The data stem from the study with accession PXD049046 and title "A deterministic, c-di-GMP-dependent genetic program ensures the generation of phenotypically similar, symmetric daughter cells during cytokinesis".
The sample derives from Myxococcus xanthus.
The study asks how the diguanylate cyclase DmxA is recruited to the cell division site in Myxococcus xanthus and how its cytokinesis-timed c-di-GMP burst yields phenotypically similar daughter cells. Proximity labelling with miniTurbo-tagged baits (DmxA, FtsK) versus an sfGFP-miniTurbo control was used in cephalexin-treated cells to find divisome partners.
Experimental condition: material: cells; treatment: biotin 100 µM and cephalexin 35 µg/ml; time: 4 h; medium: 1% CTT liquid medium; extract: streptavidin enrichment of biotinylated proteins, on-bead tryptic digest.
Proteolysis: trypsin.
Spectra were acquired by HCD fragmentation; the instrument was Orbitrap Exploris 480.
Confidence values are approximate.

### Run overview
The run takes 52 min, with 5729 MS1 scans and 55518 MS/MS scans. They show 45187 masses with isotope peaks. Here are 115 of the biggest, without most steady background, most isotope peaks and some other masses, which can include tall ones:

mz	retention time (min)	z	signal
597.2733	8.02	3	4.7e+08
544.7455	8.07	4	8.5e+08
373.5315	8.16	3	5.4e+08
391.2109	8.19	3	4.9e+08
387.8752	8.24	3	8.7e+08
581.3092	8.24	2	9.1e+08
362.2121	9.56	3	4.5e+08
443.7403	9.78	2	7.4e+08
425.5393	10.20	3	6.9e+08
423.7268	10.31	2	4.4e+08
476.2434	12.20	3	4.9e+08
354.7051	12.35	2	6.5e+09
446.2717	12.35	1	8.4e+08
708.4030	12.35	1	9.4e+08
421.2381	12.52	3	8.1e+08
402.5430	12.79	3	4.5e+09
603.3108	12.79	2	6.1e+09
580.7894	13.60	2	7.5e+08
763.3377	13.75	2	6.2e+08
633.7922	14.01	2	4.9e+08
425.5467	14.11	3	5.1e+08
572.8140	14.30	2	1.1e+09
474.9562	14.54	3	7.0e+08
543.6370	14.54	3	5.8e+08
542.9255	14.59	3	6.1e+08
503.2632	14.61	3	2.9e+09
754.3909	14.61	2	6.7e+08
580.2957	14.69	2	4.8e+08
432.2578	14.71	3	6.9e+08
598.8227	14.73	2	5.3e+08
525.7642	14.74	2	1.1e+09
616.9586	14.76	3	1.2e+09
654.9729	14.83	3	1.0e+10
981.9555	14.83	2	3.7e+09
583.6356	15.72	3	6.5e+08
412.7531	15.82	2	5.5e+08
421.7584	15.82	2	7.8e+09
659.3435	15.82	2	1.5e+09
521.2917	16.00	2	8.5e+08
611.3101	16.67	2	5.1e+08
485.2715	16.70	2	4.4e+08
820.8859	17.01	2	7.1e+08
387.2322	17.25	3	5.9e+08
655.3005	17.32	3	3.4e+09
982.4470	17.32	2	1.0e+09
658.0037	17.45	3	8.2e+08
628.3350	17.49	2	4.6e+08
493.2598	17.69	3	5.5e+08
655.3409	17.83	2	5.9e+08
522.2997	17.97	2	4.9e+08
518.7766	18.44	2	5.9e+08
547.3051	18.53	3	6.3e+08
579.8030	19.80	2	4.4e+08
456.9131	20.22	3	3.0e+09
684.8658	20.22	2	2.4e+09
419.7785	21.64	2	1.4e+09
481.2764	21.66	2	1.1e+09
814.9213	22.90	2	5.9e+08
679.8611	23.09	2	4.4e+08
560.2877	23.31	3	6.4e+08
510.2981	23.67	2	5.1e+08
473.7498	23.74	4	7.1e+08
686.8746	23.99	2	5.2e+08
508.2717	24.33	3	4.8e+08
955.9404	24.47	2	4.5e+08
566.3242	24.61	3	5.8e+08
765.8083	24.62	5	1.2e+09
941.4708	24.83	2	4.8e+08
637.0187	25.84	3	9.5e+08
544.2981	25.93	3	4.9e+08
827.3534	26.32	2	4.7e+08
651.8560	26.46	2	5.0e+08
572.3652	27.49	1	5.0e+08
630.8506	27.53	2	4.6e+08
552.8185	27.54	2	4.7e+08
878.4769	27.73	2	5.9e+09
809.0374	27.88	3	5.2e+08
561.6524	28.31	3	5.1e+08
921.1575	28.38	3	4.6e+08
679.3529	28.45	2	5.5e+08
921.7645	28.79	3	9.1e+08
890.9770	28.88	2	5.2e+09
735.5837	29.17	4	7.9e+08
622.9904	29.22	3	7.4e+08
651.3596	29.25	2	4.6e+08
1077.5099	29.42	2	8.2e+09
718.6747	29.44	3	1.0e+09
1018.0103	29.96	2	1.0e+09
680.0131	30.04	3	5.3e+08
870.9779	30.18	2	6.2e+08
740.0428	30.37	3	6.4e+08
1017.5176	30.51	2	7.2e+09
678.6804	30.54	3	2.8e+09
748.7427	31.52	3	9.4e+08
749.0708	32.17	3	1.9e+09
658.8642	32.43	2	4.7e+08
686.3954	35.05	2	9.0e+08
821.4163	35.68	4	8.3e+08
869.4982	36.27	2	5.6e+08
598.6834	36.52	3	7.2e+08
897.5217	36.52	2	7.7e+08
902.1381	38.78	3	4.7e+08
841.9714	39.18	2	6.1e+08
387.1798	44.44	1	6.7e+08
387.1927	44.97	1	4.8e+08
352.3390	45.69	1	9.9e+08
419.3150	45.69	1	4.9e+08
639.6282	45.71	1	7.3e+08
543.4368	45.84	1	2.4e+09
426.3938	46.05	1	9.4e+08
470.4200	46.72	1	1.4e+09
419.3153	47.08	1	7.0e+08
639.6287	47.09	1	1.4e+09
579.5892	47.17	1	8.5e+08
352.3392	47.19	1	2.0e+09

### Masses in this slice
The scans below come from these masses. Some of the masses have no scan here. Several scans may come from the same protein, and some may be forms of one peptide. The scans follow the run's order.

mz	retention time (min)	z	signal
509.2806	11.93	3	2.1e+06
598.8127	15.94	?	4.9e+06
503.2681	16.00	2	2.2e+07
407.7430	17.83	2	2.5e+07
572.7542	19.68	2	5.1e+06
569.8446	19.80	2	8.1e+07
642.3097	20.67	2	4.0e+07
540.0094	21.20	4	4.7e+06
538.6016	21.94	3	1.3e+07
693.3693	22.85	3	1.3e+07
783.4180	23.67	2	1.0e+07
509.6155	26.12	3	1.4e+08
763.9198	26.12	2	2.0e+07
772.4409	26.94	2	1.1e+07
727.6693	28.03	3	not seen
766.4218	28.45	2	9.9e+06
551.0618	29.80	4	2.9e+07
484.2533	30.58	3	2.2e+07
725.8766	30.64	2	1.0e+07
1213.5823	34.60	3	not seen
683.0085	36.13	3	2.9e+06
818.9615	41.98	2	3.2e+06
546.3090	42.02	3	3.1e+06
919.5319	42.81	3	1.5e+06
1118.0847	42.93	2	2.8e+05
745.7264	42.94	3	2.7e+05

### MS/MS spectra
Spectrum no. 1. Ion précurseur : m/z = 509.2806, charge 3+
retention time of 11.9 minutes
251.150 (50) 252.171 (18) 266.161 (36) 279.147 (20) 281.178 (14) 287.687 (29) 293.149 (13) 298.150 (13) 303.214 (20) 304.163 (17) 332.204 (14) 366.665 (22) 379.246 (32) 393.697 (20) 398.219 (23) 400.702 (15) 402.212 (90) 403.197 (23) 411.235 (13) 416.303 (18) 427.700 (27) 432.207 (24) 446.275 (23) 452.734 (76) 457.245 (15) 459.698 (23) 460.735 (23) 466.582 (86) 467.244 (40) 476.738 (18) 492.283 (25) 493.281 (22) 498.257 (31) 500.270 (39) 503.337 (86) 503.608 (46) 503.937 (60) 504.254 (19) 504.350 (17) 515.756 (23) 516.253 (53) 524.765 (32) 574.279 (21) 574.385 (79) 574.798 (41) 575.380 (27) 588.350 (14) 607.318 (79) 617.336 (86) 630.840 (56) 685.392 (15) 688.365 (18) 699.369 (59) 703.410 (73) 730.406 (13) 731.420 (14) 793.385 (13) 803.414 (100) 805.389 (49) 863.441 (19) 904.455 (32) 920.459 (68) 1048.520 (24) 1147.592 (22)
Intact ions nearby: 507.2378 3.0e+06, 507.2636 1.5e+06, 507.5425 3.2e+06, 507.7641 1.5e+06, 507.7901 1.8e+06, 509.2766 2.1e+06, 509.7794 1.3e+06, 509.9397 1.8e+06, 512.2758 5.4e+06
Assignment: KHIVQGC[Carbamidomethyl]EASLKR, 99%
Source protein: Oxidoreductase, aldo/keto reductase family (MXAN_4003, Q1D590)
Fragment assignments: 252.17 (y4 2+) | 266.16 (b2) | 287.69 (y5 2+) | 303.21 (y2) | 332.20 (b6 2+) | 379.25 (b3) | 416.30 (y3) | 460.74 (y8 2+) | 466.58 (y12 3+) | 476.74 (b8 2+) | 503.34 (y4) | 503.61 (parent-NH3 3+) | 503.94 (parent-NH3 3+ iso1) | 515.76 (y9-H2O 2+) | 516.25 (y9-NH3 2+) | 524.77 (y9 2+) | 630.84 (y11 2+) | 685.39 (y6-H2O) | 699.37 (y12 2+) | 703.41 (y6) | 863.44 (y7) | 920.46 (y8) | 1048.52 (y9) | 1147.59 (y10)

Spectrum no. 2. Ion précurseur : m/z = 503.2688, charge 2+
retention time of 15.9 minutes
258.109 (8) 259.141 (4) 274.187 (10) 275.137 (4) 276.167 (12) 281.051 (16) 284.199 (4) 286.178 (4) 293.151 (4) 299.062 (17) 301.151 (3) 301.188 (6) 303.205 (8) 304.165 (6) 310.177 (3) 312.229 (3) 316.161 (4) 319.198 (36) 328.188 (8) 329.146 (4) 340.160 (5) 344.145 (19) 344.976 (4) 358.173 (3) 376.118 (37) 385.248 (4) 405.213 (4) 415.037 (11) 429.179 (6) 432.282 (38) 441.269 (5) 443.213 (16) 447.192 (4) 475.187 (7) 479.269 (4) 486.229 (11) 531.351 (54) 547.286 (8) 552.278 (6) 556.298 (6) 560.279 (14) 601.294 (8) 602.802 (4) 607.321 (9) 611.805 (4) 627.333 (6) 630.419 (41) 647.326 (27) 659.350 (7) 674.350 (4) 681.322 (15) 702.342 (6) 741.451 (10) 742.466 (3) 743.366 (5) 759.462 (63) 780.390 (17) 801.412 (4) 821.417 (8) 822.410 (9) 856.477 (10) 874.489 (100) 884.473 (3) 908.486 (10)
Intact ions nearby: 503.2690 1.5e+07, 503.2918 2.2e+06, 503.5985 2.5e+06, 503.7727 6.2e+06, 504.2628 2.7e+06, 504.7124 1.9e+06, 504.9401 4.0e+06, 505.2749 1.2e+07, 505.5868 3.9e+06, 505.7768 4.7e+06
Assignment: MDEVVLATK, 99%
Source protein: Oxidoreductase, aldo/keto reductase family (MXAN_4003, Q1D590)
Fragment assignments: 284.20 (internal VLA) | 301.19 (y3-H2O) | 310.18 (internal EVV-H2O) | 312.23 (internal VVL) | 319.20 (y3) | 328.19 (internal EVV) | 344.15 (internal DEV) | 376.12 (b3) | 385.25 (internal VLAT) | 432.28 (y4) | 441.27 (internal EVVL) | 443.21 (internal DEVV) | 447.19 (a4) | 475.19 (b4) | 531.35 (y5) | 630.42 (y6) | 741.45 (y7-H2O) | 759.46 (y7) | 856.48 (y8-H2O) | 874.49 (y8)
Further peaks fit a co-eluting peptide: TLAEGQKVEFETR, charge 3, m/z 503.26; its peaks: 276.17 (y2) | 286.18 (b3) | 552.28 (y4) | 681.32 (y5) | 780.39 (y6) | 908.49 (y7)

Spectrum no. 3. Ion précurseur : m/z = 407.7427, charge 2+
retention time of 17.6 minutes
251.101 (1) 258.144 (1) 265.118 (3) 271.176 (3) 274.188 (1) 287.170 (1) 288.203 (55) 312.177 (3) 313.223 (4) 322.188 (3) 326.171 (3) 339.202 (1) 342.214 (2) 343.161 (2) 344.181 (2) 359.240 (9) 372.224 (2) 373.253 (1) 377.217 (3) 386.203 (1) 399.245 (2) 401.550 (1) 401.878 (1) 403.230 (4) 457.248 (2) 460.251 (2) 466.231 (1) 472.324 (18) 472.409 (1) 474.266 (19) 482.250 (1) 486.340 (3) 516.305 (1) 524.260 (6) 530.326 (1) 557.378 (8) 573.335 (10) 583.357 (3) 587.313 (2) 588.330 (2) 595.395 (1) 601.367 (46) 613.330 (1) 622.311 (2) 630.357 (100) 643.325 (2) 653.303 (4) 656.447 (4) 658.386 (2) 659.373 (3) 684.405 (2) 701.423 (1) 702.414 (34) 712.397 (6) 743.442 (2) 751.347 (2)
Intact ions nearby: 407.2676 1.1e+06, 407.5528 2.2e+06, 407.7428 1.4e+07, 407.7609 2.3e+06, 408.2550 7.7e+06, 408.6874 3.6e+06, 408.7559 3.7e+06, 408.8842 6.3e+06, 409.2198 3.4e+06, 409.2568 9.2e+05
Assignment: ALGVADLR, 99%
Source protein: Oxidoreductase, aldo/keto reductase family (MXAN_4003, Q1D590)
Fragment assignments: 271.18 (y2-NH3) | 287.17 (y5 2+) | 288.20 (y2) | 343.16 (internal GVAD) | 372.22 (y7 2+) | 386.20 (y3-NH3) | 403.23 (y3) | 474.27 (y4) | 573.34 (y5) | 613.33 (y6-NH3) | 630.36 (y6) | 743.44 (y7)

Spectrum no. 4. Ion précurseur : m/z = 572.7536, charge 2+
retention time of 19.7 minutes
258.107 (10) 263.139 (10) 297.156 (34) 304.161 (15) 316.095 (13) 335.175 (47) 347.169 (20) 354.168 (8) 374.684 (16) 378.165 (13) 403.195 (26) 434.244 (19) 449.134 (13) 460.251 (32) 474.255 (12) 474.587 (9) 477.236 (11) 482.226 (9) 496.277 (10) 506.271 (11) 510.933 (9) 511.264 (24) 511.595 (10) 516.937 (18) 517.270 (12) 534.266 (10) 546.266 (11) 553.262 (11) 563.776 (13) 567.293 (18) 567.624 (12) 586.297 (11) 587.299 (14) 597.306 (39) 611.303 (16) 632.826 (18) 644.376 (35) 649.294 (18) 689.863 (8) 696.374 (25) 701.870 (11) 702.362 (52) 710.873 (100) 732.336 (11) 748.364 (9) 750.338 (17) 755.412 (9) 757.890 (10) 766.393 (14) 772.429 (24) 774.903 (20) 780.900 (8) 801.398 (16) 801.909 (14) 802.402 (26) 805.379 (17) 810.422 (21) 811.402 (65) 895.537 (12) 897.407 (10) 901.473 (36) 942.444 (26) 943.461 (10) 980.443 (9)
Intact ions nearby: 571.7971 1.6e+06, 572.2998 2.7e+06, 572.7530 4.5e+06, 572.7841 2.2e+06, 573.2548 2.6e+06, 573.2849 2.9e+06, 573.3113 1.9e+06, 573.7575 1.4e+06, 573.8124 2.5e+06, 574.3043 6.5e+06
Assignment: DSMDVYVMGK, 99%
Source protein: cytochrome-c oxidase (coxB, Q1CZF2)
Fragment assignments: 316.10 (b3-H2O) | 335.18 (y3) | 378.17 (internal DVY) | 434.24 (y4) | 449.13 (b4) | 477.24 (internal DVYV) | 597.31 (y5) | 696.37 (y6) | 811.40 (y7) | 942.44 (y8)

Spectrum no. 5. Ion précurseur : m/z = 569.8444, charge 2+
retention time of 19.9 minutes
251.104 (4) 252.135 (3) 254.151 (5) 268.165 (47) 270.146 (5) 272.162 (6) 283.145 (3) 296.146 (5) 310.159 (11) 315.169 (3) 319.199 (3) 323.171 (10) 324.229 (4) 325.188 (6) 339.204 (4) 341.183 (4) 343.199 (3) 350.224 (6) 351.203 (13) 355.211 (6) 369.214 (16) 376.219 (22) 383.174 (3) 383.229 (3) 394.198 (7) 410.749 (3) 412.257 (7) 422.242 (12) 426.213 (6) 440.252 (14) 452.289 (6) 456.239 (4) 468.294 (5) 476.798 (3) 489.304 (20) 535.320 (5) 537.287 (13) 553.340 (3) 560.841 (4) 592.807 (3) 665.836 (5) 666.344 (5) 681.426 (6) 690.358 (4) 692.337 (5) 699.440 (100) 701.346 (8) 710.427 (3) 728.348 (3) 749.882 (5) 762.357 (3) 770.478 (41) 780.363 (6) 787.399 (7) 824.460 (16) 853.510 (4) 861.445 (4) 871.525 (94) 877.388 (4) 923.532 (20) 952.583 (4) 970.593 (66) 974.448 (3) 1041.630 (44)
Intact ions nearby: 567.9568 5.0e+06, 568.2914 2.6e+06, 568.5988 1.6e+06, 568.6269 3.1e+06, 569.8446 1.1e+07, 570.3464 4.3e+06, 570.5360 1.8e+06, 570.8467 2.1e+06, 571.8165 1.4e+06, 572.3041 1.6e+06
Assignment: PAVTAPIIGATK, 99%
Source protein: Oxidoreductase, aldo/keto reductase family (MXAN_4003, Q1D590)
Fragment assignments: 252.14 (internal TAP-H2O) | 254.15 (internal AVT-H2O) | 268.17 (b3) | 270.15 (internal TAP) | 272.16 (internal AVT) | 319.20 (y3) | 324.23 (internal PII) | 343.20 (internal AVTA) | 350.22 (y7 2+) | 351.20 (b4-H2O) | 369.21 (b4) | 376.22 (y4) | 383.23 (internal TAPI) | 412.26 (a5) | 422.24 (b5-H2O) | 440.25 (b5) | 452.29 (internal PIIGA) | 476.80 (y10-H2O 2+) | 489.30 (y5) | 560.84 (parent-H2O 2+) | 681.43 (y7-H2O) | 699.44 (y7) | 770.48 (y8) | 853.51 (y9-H2O) | 871.53 (y9) | 952.58 (y10-H2O) | 970.59 (y10) | 1041.63 (y11)

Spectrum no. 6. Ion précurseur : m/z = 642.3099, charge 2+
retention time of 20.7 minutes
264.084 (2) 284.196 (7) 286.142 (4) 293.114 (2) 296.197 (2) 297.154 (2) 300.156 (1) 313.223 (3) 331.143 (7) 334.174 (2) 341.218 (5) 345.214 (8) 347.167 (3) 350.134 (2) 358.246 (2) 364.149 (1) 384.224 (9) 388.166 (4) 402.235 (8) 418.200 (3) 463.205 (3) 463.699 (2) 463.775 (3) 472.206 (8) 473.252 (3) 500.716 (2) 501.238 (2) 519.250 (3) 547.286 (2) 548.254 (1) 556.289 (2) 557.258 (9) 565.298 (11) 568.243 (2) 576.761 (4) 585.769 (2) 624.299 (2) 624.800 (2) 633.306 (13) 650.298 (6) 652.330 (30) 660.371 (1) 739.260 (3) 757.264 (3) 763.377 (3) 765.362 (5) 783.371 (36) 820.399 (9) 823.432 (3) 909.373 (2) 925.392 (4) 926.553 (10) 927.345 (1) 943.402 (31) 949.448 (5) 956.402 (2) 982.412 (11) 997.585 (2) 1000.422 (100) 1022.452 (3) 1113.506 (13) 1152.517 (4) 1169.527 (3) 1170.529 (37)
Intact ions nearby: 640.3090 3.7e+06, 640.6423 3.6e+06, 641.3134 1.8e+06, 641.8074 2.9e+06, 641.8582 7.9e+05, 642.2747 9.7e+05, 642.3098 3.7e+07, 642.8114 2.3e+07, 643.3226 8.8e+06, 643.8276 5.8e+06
Assignment: LGLGC[Carbamidomethyl]MSYGTPK, 99%
Source protein: Oxidoreductase, aldo/keto reductase family (MXAN_4003, Q1D590)
Fragment assignments: 284.20 (b3) | 313.22 (a4) | 331.14 (internal LGC[Carbamidomethyl]) | 341.22 (b4) | 345.21 (y3) | 384.22 (y4-H2O) | 388.17 (internal GLGC[Carbamidomethyl]) | 402.24 (y4) | 472.21 (y8 2+) | 500.72 (y9 2+) | 547.29 (y5-H2O) | 548.25 (y10-H2O 2+) | 557.26 (y10 2+) | 565.30 (y5) | 576.76 (y11-H2O 2+) | 585.77 (y11 2+) | 633.31 (parent-H2O 2+) | 652.33 (y6) | 765.36 (y7-H2O) | 783.37 (y7) | 925.39 (y8-H2O) | 943.40 (y8) | 982.41 (y9-H2O) | 1000.42 (y9) | 1022.45 (b10-H2O) | 1113.51 (y10) | 1152.52 (y11-H2O) | 1170.53 (y11)

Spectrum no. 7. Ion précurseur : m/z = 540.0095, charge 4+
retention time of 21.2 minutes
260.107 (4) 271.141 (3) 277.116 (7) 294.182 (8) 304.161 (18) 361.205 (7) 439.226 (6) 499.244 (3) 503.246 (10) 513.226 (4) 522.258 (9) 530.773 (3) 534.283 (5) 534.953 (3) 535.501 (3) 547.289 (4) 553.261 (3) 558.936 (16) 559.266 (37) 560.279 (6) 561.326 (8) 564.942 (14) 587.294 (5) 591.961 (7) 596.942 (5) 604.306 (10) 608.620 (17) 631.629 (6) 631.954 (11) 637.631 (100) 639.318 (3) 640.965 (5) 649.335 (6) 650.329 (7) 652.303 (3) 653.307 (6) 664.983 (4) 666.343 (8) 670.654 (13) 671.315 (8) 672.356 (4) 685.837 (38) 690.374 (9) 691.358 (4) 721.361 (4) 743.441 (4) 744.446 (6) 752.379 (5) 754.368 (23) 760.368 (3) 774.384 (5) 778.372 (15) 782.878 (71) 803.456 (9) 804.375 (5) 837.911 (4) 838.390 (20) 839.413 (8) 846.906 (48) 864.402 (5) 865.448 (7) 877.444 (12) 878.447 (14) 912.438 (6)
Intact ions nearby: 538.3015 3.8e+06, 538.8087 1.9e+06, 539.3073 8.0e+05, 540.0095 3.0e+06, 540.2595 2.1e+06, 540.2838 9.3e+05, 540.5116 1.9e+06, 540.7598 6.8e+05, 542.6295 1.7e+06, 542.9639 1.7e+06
Assignment: FVSMQGHYNLVYREEER, 99%
Source protein: Oxidoreductase, aldo/keto reductase family (MXAN_4003, Q1D590)
Fragment assignments: 260.11 (internal MQ) | 304.16 (y2) | 503.25 (y11 3+) | 522.26 (y12 3+) | 547.29 (y8 2+) | 564.94 (y13 3+) | 604.31 (y9 2+) | 608.62 (y14 3+) | 637.63 (y15 3+) | 670.65 (y16 3+) | 685.84 (y10 2+) | 754.37 (y11 2+) | 782.88 (y12 2+) | 838.39 (y13-NH3 2+) | 846.91 (y13 2+)

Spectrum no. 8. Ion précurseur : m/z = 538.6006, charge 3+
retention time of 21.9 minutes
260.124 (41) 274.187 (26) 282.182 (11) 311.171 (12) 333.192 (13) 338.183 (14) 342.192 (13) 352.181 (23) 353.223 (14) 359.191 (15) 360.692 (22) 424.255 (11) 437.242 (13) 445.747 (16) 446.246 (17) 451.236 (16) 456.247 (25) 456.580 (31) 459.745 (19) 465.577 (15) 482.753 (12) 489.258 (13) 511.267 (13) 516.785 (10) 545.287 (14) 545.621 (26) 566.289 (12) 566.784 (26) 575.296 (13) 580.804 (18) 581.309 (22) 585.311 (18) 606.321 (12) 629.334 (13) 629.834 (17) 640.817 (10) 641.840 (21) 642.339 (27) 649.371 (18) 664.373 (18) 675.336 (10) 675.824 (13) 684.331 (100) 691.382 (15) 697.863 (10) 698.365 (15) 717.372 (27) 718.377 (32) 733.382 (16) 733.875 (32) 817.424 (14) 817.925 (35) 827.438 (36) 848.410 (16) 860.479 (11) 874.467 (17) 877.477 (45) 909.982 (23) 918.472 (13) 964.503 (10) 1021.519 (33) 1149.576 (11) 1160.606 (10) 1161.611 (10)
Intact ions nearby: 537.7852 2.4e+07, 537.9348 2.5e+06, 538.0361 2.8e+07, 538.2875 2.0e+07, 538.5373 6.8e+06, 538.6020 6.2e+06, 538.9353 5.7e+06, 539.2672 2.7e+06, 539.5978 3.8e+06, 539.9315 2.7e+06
Compared with scan 7, this peptide measures about 543.23 Da lighter. Shifted by that mass, divided by the ion's charge: that scan's y11 2+ to 482.75 (y7 2+ here), y12 2+ to 511.27 (y8 2+ here), y13 2+ to 575.30 (y9 2+ here).
Assignment: FVSMQGHYNLVYR, 99%
Source protein: Oxidoreductase, aldo/keto reductase family (MXAN_4003, Q1D590)
Fragment assignments: 338.18 (y2) | 482.75 (y7 2+) | 511.27 (y8 2+) | 566.78 (y9-NH3 2+) | 575.30 (y9 2+) | 640.82 (y10 2+) | 664.37 (y5) | 675.34 (y11-H2O 2+) | 675.82 (y11-NH3 2+) | 684.33 (y11 2+) | 733.88 (y12 2+) | 827.44 (y6) | 964.50 (y7) | 1021.52 (y8) | 1149.58 (y9)

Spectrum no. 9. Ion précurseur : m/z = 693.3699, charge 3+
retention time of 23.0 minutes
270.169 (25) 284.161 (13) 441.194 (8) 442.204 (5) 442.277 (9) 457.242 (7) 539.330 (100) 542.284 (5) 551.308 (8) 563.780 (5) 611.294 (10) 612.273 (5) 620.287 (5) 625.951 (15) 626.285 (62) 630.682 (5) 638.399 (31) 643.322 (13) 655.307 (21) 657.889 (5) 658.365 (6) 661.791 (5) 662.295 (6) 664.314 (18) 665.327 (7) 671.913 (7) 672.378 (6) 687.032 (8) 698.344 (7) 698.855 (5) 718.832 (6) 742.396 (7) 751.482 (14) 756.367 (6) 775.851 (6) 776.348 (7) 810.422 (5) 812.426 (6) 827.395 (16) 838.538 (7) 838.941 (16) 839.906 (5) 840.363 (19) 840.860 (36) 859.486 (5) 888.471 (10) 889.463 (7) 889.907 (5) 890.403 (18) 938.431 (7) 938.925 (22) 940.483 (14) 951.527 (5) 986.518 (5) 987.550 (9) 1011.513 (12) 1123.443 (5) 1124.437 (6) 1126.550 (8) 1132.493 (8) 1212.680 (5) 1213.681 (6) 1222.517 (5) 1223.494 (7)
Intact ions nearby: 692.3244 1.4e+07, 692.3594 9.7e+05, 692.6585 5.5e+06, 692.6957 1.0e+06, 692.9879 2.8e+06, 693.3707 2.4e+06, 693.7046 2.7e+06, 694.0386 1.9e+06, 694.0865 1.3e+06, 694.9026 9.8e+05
Assignment: LQDRQDALADNSLVPPVAR, 99%
Source protein: cytochrome-c oxidase (coxB, Q1CZF2)
Fragment assignments: 270.17 (y5 2+) | 442.28 (y4) | 539.33 (y5) | 563.78 (b10 2+) | 638.40 (y6) | 655.31 (b12-H2O 2+) | 664.31 (b12 2+) | 751.48 (y7) | 756.37 (b6) | 827.40 (b7) | 940.48 (b8) | 1011.51 (b9) | 1126.55 (b10)

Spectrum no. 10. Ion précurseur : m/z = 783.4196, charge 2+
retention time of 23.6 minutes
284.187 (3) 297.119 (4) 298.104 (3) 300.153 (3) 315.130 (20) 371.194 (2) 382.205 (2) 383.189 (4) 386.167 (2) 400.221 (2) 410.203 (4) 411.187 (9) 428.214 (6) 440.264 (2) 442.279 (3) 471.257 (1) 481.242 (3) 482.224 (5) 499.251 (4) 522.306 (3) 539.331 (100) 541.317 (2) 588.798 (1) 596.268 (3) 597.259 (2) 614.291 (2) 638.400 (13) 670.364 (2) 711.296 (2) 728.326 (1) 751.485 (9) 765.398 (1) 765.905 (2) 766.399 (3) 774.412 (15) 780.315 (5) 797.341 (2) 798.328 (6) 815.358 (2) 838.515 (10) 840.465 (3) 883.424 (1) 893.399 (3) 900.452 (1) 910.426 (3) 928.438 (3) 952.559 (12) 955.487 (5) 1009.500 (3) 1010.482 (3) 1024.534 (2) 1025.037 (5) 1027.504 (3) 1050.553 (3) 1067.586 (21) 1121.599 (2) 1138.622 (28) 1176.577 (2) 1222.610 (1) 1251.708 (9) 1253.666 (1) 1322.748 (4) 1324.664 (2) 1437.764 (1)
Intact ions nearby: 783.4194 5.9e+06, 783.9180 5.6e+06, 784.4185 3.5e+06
Compared with scan 9, the neutral mass is about 512.26 Da lighter. Recurring here: that scan's y4, y5, y6 and y7. Moved by the same mass: that scan's b7 to 315.13 (b3 here), b8 to 428.21 (b4 here), b9 to 499.25 (b5 here).
Assignment: QDALADNSLVPPVAR, 99%
Source protein: cytochrome-c oxidase (coxB, Q1CZF2)
Fragment assignments: 297.12 (b3-H2O) | 298.10 (b3-NH3) | 315.13 (b3) | 371.19 (internal DALA) | 400.22 (a4) | 410.20 (b4-H2O) | 411.19 (b4-NH3) | 428.21 (b4) | 442.28 (y4) | 471.26 (a5) | 481.24 (b5-H2O) | 482.22 (b5-NH3) | 499.25 (b5) | 522.31 (y5-NH3) | 539.33 (y5) | 596.27 (b6-H2O) | 597.26 (b6-NH3) | 638.40 (y6) | 711.30 (b7-NH3) | 728.33 (b7) | 751.49 (y7) | 774.41 (parent-H2O 2+) | 797.34 (b8-H2O) | 798.33 (b8-NH3) | 815.36 (b8) | 838.52 (y8) | 910.43 (b9-H2O) | 928.44 (b9) | 952.56 (y9) | 1009.50 (b10-H2O) | 1010.48 (b10-NH3) | 1027.50 (b10) | 1050.55 (y10-NH3) | 1067.59 (y10) | 1121.60 (y11-NH3) | 1138.62 (y11) | 1251.71 (y12) | 1322.75 (y13) | 1437.76 (y14)

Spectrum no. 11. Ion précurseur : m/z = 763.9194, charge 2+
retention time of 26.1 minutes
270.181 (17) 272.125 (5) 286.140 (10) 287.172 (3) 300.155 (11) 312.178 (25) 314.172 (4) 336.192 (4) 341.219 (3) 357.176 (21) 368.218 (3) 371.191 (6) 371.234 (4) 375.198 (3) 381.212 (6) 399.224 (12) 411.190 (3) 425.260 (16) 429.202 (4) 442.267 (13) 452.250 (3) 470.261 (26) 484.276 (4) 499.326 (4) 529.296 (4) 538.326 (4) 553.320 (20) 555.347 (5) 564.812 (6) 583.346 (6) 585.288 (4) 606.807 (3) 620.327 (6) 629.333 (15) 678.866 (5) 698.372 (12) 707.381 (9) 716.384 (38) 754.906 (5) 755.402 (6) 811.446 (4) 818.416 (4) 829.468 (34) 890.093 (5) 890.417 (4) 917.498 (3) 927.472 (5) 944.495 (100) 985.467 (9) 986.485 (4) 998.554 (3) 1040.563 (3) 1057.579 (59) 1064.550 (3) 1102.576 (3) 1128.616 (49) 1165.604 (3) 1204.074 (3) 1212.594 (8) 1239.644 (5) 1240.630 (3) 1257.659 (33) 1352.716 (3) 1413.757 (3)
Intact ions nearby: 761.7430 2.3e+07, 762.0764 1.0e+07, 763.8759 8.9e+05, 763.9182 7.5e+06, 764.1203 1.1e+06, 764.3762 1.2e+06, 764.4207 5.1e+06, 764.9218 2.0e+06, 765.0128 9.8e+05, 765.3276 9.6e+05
Assignment: LGVEAIDLYQIHR, 99%
Source protein: Oxidoreductase, aldo/keto reductase family (MXAN_4003, Q1D590)
Fragment assignments: 270.18 (b3) | 286.14 (internal GVE) | 300.16 (internal VEA) | 312.18 (y2) | 314.17 (internal EAI) | 357.18 (internal GVEA) | 381.21 (b4-H2O) | 399.22 (b4) | 425.26 (y3) | 442.27 (a5) | 452.25 (b5-H2O) | 470.26 (b5) | 529.30 (y8 2+) | 553.32 (y4) | 555.35 (a6) | 564.81 (y9 2+) | 583.35 (b6) | 620.33 (y10-H2O 2+) | 629.33 (y10 2+) | 678.87 (y11 2+) | 698.37 (b7) | 707.38 (y12 2+) | 716.38 (y5) | 755.40 (parent-NH3 2+) | 829.47 (y6) | 927.47 (y7-NH3) | 944.50 (y7) | 1057.58 (y8) | 1102.58 (b10) | 1128.62 (y9) | 1239.64 (y10-H2O) | 1240.63 (y10-NH3) | 1257.66 (y10) | 1352.72 (b12) | 1413.76 (y12)

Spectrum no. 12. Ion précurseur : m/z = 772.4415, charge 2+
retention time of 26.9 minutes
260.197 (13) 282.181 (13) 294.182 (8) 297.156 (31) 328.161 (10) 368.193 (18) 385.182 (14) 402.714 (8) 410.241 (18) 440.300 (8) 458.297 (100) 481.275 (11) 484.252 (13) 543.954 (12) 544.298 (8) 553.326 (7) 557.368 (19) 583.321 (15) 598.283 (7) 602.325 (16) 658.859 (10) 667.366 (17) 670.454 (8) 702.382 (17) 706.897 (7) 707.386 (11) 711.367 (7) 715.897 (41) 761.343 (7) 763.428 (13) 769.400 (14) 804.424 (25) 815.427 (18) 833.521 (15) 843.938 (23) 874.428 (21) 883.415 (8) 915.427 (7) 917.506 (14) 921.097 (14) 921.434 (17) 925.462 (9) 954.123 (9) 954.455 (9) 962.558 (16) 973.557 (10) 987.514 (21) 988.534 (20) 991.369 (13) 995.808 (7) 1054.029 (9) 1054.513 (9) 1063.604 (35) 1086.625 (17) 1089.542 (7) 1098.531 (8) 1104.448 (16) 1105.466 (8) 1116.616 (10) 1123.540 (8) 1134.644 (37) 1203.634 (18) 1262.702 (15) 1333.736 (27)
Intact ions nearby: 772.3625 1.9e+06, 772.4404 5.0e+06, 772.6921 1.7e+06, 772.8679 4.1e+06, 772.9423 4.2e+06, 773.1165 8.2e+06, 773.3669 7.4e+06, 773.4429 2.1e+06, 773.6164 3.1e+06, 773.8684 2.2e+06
Assignment: LPAQATEYIVPTLK, 99%
Source protein: cytochrome-c oxidase (coxB, Q1CZF2)
Fragment assignments: 260.20 (y2) | 282.18 (b3) | 297.16 (internal PAQ) | 368.19 (internal PAQA) | 410.24 (b4) | 458.30 (y4) | 481.28 (b5) | 557.37 (y5) | 598.28 (internal PAQATE) | 658.86 (y12-NH3 2+) | 667.37 (y12 2+) | 670.45 (y6) | 706.90 (y13-H2O 2+) | 707.39 (y13-NH3 2+) | 711.37 (b7) | 715.90 (y13 2+) | 763.43 (parent-H2O 2+) | 833.52 (y7) | 874.43 (b8) | 962.56 (y8) | 987.51 (b9) | 1063.60 (y9) | 1134.64 (y10) | 1262.70 (y11) | 1333.74 (y12)
Further peaks fit a co-eluting peptide: NNVNC[Carbamidomethyl]TAHAGEAYGPESISQAIHNLGAHR, charge 4, m/z 772.86; its peaks: 328.16 (b3) | 804.42 (y7) | 917.51 (y8) | 1203.63 (y11)

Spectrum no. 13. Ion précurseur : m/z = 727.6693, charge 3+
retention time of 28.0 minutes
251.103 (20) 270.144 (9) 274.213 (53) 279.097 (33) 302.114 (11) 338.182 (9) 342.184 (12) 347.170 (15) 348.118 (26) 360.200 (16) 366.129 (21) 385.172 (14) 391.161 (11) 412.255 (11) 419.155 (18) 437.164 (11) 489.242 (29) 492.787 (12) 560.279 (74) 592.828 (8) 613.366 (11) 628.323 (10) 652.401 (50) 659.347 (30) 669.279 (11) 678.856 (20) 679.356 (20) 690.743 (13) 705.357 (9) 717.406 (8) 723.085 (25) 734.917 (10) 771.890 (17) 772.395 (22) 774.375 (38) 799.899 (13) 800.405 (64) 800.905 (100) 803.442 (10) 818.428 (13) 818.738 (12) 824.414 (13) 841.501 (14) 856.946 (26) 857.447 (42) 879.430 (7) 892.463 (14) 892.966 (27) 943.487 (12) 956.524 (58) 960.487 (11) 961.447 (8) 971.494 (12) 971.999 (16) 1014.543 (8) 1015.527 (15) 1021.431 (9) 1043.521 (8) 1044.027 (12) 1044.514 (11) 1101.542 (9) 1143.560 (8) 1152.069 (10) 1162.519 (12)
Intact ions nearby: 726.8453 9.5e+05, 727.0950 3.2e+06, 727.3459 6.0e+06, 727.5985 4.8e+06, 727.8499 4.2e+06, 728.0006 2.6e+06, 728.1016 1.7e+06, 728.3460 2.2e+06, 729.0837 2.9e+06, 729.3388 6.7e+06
Assignment: LSPMLYDQASDWDVAEANR, 90%
Source protein: Oxidoreductase, aldo/keto reductase family (MXAN_4003, Q1D590)
Fragment assignments: 360.20 (y3) | 489.24 (y4) | 560.28 (y5) | 659.35 (y6) | 774.38 (y7) | 1162.52 (y10)

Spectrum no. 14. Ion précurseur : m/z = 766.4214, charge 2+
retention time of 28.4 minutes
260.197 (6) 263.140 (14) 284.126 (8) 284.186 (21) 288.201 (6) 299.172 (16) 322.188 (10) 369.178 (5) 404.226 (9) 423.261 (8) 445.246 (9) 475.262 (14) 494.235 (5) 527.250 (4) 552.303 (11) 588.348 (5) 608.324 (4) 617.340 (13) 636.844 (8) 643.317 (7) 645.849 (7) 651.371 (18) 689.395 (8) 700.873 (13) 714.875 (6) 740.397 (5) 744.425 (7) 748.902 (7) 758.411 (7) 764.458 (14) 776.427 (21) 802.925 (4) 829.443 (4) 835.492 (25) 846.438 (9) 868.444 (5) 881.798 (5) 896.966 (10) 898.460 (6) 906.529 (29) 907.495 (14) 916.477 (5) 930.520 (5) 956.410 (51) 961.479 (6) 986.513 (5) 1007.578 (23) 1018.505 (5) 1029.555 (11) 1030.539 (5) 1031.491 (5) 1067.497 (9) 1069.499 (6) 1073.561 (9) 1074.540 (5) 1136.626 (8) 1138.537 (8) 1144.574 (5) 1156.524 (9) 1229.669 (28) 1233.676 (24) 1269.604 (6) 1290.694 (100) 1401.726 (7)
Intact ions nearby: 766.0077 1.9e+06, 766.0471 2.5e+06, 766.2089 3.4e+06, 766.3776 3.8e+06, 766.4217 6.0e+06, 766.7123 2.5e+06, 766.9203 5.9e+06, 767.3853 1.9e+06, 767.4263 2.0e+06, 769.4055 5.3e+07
Assignment: LQGPETAAIVEYIK, 99%
Source protein: cytochrome-c oxidase (coxB, Q1CZF2)
Fragment assignments: 260.20 (y2) | 284.13 (internal GPE) | 299.17 (b3) | 423.26 (y3) | 552.30 (y4) | 617.34 (y11 2+) | 636.84 (y12-H2O 2+) | 645.85 (y12 2+) | 651.37 (y5) | 700.87 (y13-H2O 2+) | 764.46 (y6) | 835.49 (y7) | 906.53 (y8) | 1007.58 (y9) | 1136.63 (y10) | 1233.68 (y11) | 1290.69 (y12) | 1401.73 (y13-NH3)

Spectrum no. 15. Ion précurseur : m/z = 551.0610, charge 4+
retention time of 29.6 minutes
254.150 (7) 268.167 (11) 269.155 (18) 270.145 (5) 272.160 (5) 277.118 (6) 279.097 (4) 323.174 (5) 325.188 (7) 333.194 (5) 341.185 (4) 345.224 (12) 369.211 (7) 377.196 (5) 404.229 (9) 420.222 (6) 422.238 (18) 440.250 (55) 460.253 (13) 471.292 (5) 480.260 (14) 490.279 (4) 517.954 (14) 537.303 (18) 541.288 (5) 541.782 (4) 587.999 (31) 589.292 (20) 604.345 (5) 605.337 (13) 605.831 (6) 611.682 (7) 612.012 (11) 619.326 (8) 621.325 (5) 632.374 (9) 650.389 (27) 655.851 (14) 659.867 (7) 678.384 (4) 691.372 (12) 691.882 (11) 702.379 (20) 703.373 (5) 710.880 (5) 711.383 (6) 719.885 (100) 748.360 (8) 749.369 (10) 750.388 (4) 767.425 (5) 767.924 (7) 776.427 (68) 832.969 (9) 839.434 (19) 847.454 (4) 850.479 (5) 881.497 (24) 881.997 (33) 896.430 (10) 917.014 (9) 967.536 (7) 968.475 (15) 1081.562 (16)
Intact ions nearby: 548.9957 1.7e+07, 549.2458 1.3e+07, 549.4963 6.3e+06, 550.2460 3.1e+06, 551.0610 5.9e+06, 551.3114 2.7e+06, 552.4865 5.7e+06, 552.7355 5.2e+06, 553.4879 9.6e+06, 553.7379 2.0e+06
Against scan 5, the neutral mass is about 1062.54 Da heavier. Shared peaks include that scan's b3, b4 and b5. Shifted by that mass, divided by the ion's charge: that scan's y7 2+ to 881.50 (y16 2+ here).
Assignment: PAVTAPIIGATKLEHLEDAVR, 99%
Source protein: Oxidoreductase, aldo/keto reductase family (MXAN_4003, Q1D590)
Fragment assignments: 254.15 (internal AVT-H2O) | 268.17 (b3) | 270.15 (internal TAP) | 272.16 (internal AVT) | 345.22 (y3) | 369.21 (b4) | 420.22 (y7 2+) | 422.24 (b5-H2O) | 440.25 (b5) | 460.25 (y4) | 480.26 (y13 3+) | 517.95 (y14 3+) | 537.30 (b6) | 541.29 (y9 2+) | 588.00 (y16 3+) | 589.29 (y5) | 605.34 (y10 2+) | 611.68 (y17 3+) | 612.01 (y17 3+ iso1) | 632.37 (b7-H2O) | 650.39 (b7) | 655.85 (y11 2+) | 678.38 (y19 3+) | 691.37 (y12 2+) | 702.38 (y6) | 710.88 (y13-H2O 2+) | 711.38 (y13-H2O 2+ iso1) | 719.89 (y13 2+) | 767.43 (y14-H2O 2+) | 767.92 (y14-H2O 2+ iso1) | 776.43 (y14 2+) | 832.97 (y15 2+) | 839.43 (y7) | 881.50 (y16 2+) | 882.00 (y16 2+ iso1) | 917.01 (y17 2+) | 967.54 (y18 2+) | 968.48 (y8) | 1081.56 (y9)

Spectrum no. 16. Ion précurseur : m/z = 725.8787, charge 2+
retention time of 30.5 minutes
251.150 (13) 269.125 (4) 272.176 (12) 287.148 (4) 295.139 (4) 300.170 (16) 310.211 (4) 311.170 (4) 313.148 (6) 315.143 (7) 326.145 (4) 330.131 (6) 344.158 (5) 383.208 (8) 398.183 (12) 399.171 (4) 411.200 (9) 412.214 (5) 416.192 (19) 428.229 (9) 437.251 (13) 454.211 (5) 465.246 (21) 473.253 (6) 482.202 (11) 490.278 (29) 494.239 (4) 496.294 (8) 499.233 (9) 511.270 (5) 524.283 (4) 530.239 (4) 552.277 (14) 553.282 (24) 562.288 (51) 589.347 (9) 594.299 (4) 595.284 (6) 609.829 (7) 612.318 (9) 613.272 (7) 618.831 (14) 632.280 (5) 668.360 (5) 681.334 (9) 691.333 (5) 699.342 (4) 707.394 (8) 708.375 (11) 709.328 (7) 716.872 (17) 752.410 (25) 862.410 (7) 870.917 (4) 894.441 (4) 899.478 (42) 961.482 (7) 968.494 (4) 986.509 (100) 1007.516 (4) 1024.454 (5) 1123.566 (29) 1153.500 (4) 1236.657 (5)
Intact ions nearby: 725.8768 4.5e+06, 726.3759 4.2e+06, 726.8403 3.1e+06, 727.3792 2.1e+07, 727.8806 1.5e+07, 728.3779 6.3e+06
Assignment: DVLHSFYVPAFR, 98%
Source protein: cytochrome-c oxidase (coxB, Q1CZF2)
Fragment assignments: 251.15 (internal LH) | 437.25 (a4) | 465.25 (b4) | 473.25 (y4-NH3) | 490.28 (y4) | 524.28 (a5) | 552.28 (b5) | 553.28 (y9-H2O 2+) | 562.29 (y9 2+) | 589.35 (y5) | 609.83 (y10-H2O 2+) | 618.83 (y10 2+) | 668.36 (y11 2+) | 681.33 (b6-H2O) | 699.34 (b6) | 716.87 (parent-H2O 2+) | 752.41 (y6) | 862.41 (b7) | 899.48 (y7) | 961.48 (b8) | 968.49 (y8-H2O) | 986.51 (y8) | 1123.57 (y9) | 1236.66 (y10)

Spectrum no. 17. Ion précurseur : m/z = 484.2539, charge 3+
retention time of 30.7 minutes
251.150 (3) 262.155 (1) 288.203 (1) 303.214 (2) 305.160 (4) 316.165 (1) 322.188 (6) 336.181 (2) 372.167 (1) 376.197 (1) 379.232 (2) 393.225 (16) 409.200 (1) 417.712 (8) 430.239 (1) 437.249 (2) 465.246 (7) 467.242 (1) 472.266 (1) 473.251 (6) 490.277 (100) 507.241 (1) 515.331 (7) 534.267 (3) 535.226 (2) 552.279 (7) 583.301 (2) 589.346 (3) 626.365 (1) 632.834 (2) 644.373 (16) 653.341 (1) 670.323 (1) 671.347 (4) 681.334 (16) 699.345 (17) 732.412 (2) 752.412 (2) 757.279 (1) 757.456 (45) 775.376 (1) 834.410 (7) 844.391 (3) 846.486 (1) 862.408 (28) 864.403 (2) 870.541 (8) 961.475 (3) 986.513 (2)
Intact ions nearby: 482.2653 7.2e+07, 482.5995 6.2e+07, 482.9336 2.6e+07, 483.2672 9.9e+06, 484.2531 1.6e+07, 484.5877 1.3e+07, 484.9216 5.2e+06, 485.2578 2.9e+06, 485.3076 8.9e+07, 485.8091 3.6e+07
The same neutral mass as scan 16, in a different charge state and at about the same time. The peaks in common include that scan's b5, b6, b7, b8, y4, y5, y6 and y8.
Assignment: DVLHSFYVPAFR, 98%
Source protein: cytochrome-c oxidase (coxB, Q1CZF2)
Fragment assignments: 251.15 (internal LH) | 305.16 (y2-NH3) | 316.17 (internal PAF) | 322.19 (y2) | 372.17 (internal HSF) | 376.20 (y3-NH3) | 393.23 (y3) | 437.25 (a4) | 465.25 (b4) | 472.27 (y4-H2O) | 473.25 (y4-NH3) | 490.28 (y4) | 534.27 (b5-H2O) | 535.23 (internal HSFY) | 552.28 (b5) | 589.35 (y5) | 671.35 (a6) | 681.33 (b6-H2O) | 699.35 (b6) | 752.41 (y6) | 834.41 (a7) | 844.39 (b7-H2O) | 862.41 (b7) | 961.48 (b8) | 986.51 (y8)

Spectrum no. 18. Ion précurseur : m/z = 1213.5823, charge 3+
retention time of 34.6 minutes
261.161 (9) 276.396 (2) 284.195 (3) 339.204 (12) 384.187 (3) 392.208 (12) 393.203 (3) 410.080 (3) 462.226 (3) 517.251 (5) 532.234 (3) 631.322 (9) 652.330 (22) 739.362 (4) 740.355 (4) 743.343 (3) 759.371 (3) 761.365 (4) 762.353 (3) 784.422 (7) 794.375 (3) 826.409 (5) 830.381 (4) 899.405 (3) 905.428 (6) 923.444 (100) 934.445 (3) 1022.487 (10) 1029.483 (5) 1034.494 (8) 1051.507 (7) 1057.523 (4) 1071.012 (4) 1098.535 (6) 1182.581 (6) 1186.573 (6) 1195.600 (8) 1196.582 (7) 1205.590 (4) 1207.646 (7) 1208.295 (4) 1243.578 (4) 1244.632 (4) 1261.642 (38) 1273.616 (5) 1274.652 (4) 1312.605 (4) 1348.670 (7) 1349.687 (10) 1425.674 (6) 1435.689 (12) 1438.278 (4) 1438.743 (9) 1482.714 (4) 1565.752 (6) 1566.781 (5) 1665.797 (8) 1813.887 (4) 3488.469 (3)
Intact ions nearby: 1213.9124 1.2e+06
Assignment: FLMVSTDEVYGSLGPTGAFTESSPLQPSSPYSASK picked at isotope +1, 90%
Source protein: dTDP-glucose 4,6-dehydratase (BHS09_22785, A0AAE6KTW2)
Fragment assignments: 261.16 (b2) | 339.20 (internal PLQ) | 392.21 (b3) | 462.23 (y9 2+) | 517.25 (y10-H2O 2+) | 631.32 (y12 2+) | 652.33 (y6) | 739.36 (y7) | 794.38 (b7) | 826.41 (y8) | 905.43 (y9-H2O) | 923.44 (y9) | 1022.49 (b9) | 1034.49 (y10-NH3) | 1051.51 (y10) | 1098.54 (y22 2+) | 1244.63 (y12-NH3) | 1261.64 (y12) | 1348.67 (y13) | 1435.69 (y14) | 1665.80 (y16)

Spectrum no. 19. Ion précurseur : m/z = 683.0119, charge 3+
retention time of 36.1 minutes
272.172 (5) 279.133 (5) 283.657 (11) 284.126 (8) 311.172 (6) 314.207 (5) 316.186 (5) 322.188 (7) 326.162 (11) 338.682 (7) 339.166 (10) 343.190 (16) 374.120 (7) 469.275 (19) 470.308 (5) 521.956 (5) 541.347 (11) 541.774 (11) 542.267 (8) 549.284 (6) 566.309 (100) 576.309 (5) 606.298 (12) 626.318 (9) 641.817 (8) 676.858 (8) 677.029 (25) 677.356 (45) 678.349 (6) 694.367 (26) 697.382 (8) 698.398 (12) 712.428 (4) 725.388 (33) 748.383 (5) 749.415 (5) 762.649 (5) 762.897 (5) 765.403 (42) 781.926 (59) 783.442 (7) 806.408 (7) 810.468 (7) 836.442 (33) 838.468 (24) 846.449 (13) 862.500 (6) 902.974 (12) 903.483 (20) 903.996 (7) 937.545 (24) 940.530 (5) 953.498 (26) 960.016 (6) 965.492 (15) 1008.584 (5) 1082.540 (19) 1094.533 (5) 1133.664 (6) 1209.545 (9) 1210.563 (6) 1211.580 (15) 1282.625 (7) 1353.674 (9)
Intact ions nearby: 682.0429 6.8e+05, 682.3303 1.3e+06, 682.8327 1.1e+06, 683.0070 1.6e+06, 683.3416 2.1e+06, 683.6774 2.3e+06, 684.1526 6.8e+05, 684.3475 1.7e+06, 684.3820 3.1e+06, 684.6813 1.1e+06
Assignment: WRPWVLDEEAAQPFFR, 99%
Source protein: Oxidoreductase, aldo/keto reductase family (MXAN_4003, Q1D590)
Fragment assignments: 283.66 (y4 2+) | 322.19 (y2) | 326.16 (b2-NH3) | 343.19 (b2) | 374.12 (internal DEE) | 541.77 (b8 2+) | 549.28 (y4-NH3) | 566.31 (y4) | 606.30 (b9 2+) | 626.32 (b4) | 641.82 (b10 2+) | 694.37 (y5) | 725.39 (b5) | 748.38 (y6-NH3) | 765.40 (y6) | 836.44 (y7) | 838.47 (b6) | 953.50 (b7) | 965.49 (y8) | 1082.54 (b8) | 1094.53 (y9) | 1209.55 (y10) | 1211.58 (b9) | 1282.63 (b10) | 1353.67 (b11)
Further peaks fit a co-eluting peptide: LVTELGVLDVAPGEIAVVPR, charge 3, m/z 683.06; its peaks: 272.17 (y2) | 314.21 (b3) | 470.31 (y4) | 541.35 (y5) | 712.43 (b7) | 937.55 (y9) | 940.53 (b9) | 1008.58 (y10)

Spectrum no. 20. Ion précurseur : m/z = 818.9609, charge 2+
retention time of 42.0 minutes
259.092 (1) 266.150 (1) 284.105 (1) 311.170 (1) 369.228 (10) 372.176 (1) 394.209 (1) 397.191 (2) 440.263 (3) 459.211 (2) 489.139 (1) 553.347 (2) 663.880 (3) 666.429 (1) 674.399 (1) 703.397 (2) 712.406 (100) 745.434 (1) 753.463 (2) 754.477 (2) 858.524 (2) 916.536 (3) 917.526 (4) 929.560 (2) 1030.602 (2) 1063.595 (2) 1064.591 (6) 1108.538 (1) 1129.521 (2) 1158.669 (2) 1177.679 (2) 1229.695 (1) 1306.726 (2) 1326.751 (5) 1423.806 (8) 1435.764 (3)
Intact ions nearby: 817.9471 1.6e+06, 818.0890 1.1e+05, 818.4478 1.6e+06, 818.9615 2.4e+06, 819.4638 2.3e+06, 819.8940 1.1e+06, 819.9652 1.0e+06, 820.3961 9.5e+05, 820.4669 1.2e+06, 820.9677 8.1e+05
Assignment: NVPPAQTALAWLLSR, 99%
Source protein: Oxidoreductase, aldo/keto reductase family (MXAN_4003, Q1D590)
Fragment assignments: 266.15 (internal PPA) | 311.17 (b3) | 394.21 (internal PPAQ) | 663.88 (y12 2+) | 674.40 (y5) | 703.40 (y13-H2O 2+) | 712.41 (y13 2+) | 745.43 (y6) | 858.52 (y7) | 929.56 (y8) | 1030.60 (y9) | 1158.67 (y10) | 1229.70 (y11) | 1326.75 (y12) | 1423.81 (y13)

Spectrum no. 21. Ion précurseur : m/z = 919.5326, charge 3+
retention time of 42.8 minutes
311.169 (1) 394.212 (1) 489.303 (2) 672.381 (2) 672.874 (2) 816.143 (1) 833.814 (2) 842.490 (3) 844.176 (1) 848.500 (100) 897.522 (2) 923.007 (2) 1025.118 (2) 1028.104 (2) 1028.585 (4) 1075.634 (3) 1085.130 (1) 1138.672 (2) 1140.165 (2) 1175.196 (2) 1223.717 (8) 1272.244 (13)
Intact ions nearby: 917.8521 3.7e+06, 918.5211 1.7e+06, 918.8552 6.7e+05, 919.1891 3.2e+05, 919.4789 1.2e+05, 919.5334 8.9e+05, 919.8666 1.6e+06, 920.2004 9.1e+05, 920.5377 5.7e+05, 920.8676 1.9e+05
Against scan 20, the neutral mass is about 1119.67 Da heavier. The peaks in common include scan 20's b3. Moved by the same mass, divided by the ion's charge: that scan's y12 2+ to 1223.72 (y24 2+ here), y13 2+ to 1272.24 (y25 2+ here).
Assignment: NVPPAQTALAWLLSRPAVTAPIIGATK, 90%
Source protein: Oxidoreductase, aldo/keto reductase family (MXAN_4003, Q1D590)
Fragment assignments: 311.17 (b3) | 489.30 (y5) | 816.14 (y24 3+) | 848.50 (y25 3+) | 897.52 (y17 2+) | 1025.12 (y20 2+) | 1075.63 (y21 2+) | 1138.67 (y12) | 1175.20 (y23 2+) | 1223.72 (y24 2+) | 1272.24 (y25 2+)

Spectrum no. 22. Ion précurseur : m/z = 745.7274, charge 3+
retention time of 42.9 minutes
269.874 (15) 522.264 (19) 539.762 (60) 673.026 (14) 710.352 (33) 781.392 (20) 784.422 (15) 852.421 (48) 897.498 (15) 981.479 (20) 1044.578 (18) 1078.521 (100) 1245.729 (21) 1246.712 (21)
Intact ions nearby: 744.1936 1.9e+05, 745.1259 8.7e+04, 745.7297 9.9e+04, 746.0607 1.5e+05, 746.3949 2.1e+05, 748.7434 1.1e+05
Assignment: SELLNNILFLPEAASTFAER, 90%
Source protein: cytochrome-c oxidase (coxB, Q1CZF2)
Fragment assignments: 522.26 (y4) | 539.76 (y10 2+) | 710.35 (y6) | 781.39 (y7) | 784.42 (b7) | 852.42 (y8) | 897.50 (b8) | 981.48 (y9) | 1044.58 (b9) | 1078.52 (y10)

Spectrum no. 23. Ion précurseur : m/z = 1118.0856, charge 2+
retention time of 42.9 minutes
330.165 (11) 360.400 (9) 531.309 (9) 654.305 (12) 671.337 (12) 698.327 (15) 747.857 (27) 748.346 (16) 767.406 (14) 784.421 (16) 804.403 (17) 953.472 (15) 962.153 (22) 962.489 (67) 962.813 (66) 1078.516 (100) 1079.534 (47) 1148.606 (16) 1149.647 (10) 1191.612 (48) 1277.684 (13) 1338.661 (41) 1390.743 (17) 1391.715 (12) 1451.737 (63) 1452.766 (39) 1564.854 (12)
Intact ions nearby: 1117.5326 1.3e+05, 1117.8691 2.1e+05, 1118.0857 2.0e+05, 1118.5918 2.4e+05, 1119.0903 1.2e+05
Assignment: SELLNNILFLPEAASTFAER, 90%
Source protein: cytochrome-c oxidase (coxB, Q1CZF2)
Fragment assignments: 330.17 (b3) | 654.31 (b6-NH3) | 671.34 (b6) | 767.41 (b7-NH3) | 784.42 (b7) | 1078.52 (y10) | 1191.61 (y11) | 1338.66 (y12) | 1451.74 (y13) | 1564.85 (y14)

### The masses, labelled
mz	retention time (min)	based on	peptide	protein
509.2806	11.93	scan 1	KHIVQGC[Carbamidomethyl]EASLKR	Oxidoreductase, aldo/keto reductase family (Q1D590)
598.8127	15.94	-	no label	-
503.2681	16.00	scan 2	MDEVVLATK	Oxidoreductase, aldo/keto reductase family (Q1D590)
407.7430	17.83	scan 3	ALGVADLR	Oxidoreductase, aldo/keto reductase family (Q1D590)
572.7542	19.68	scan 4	DSMDVYVMGK	coxB
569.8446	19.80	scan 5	PAVTAPIIGATK	Oxidoreductase, aldo/keto reductase family (Q1D590)
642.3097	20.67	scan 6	LGLGC[Carbamidomethyl]MSYGTPK	Oxidoreductase, aldo/keto reductase family (Q1D590)
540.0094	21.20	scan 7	FVSMQGHYNLVYREEER	Oxidoreductase, aldo/keto reductase family (Q1D590)
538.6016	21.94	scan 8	FVSMQGHYNLVYR	Oxidoreductase, aldo/keto reductase family (Q1D590)
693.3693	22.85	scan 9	LQDRQDALADNSLVPPVAR	coxB
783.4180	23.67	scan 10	QDALADNSLVPPVAR	coxB
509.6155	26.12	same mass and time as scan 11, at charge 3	LGVEAIDLYQIHR	Oxidoreductase, aldo/keto reductase family (Q1D590)
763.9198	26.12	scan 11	LGVEAIDLYQIHR	Oxidoreductase, aldo/keto reductase family (Q1D590)
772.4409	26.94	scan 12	LPAQATEYIVPTLK	coxB
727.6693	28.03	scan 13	LSPMLYDQASDWDVAEANR	Oxidoreductase, aldo/keto reductase family (Q1D590)
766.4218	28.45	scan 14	LQGPETAAIVEYIK	coxB
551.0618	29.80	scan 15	PAVTAPIIGATKLEHLEDAVR	Oxidoreductase, aldo/keto reductase family (Q1D590)
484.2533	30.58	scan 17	DVLHSFYVPAFR	coxB
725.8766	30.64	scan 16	DVLHSFYVPAFR	coxB
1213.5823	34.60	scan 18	FLMVSTDEVYGSLGPTGAFTESSPLQPSSPYSASK picked at isotope +1	dTDP-glucose 4,6-dehydratase (A0AAE6KTW2)
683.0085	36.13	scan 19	WRPWVLDEEAAQPFFR	Oxidoreductase, aldo/keto reductase family (Q1D590)
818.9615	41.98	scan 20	NVPPAQTALAWLLSR	Oxidoreductase, aldo/keto reductase family (Q1D590)
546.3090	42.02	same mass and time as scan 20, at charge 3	NVPPAQTALAWLLSR	Oxidoreductase, aldo/keto reductase family (Q1D590)
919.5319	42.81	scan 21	NVPPAQTALAWLLSRPAVTAPIIGATK	Oxidoreductase, aldo/keto reductase family (Q1D590)
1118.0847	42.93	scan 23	SELLNNILFLPEAASTFAER	coxB
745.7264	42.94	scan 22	SELLNNILFLPEAASTFAER	coxB

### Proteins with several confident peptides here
- Scans 1, 2, 3, 5, 6, 7, 8, 11, 13, 15, 19, 20 and 21: 13 peptides of Oxidoreductase, aldo/keto reductase family (MXAN_4003, Q1D590). These scans cover residues 16-43, 78-86, 103-128, 167-174, 179-195, 240-258 and 265-300 of its 326 residues.
- Scans 4, 9, 10, 12, 14, 16, 17, 22 and 23: 7 peptides of cytochrome-c oxidase (coxB, Q1CZF2). These scans cover residues 2-21, 55-68, 101-110, 144-155, 217-235 and 314-327 of its 348 residues.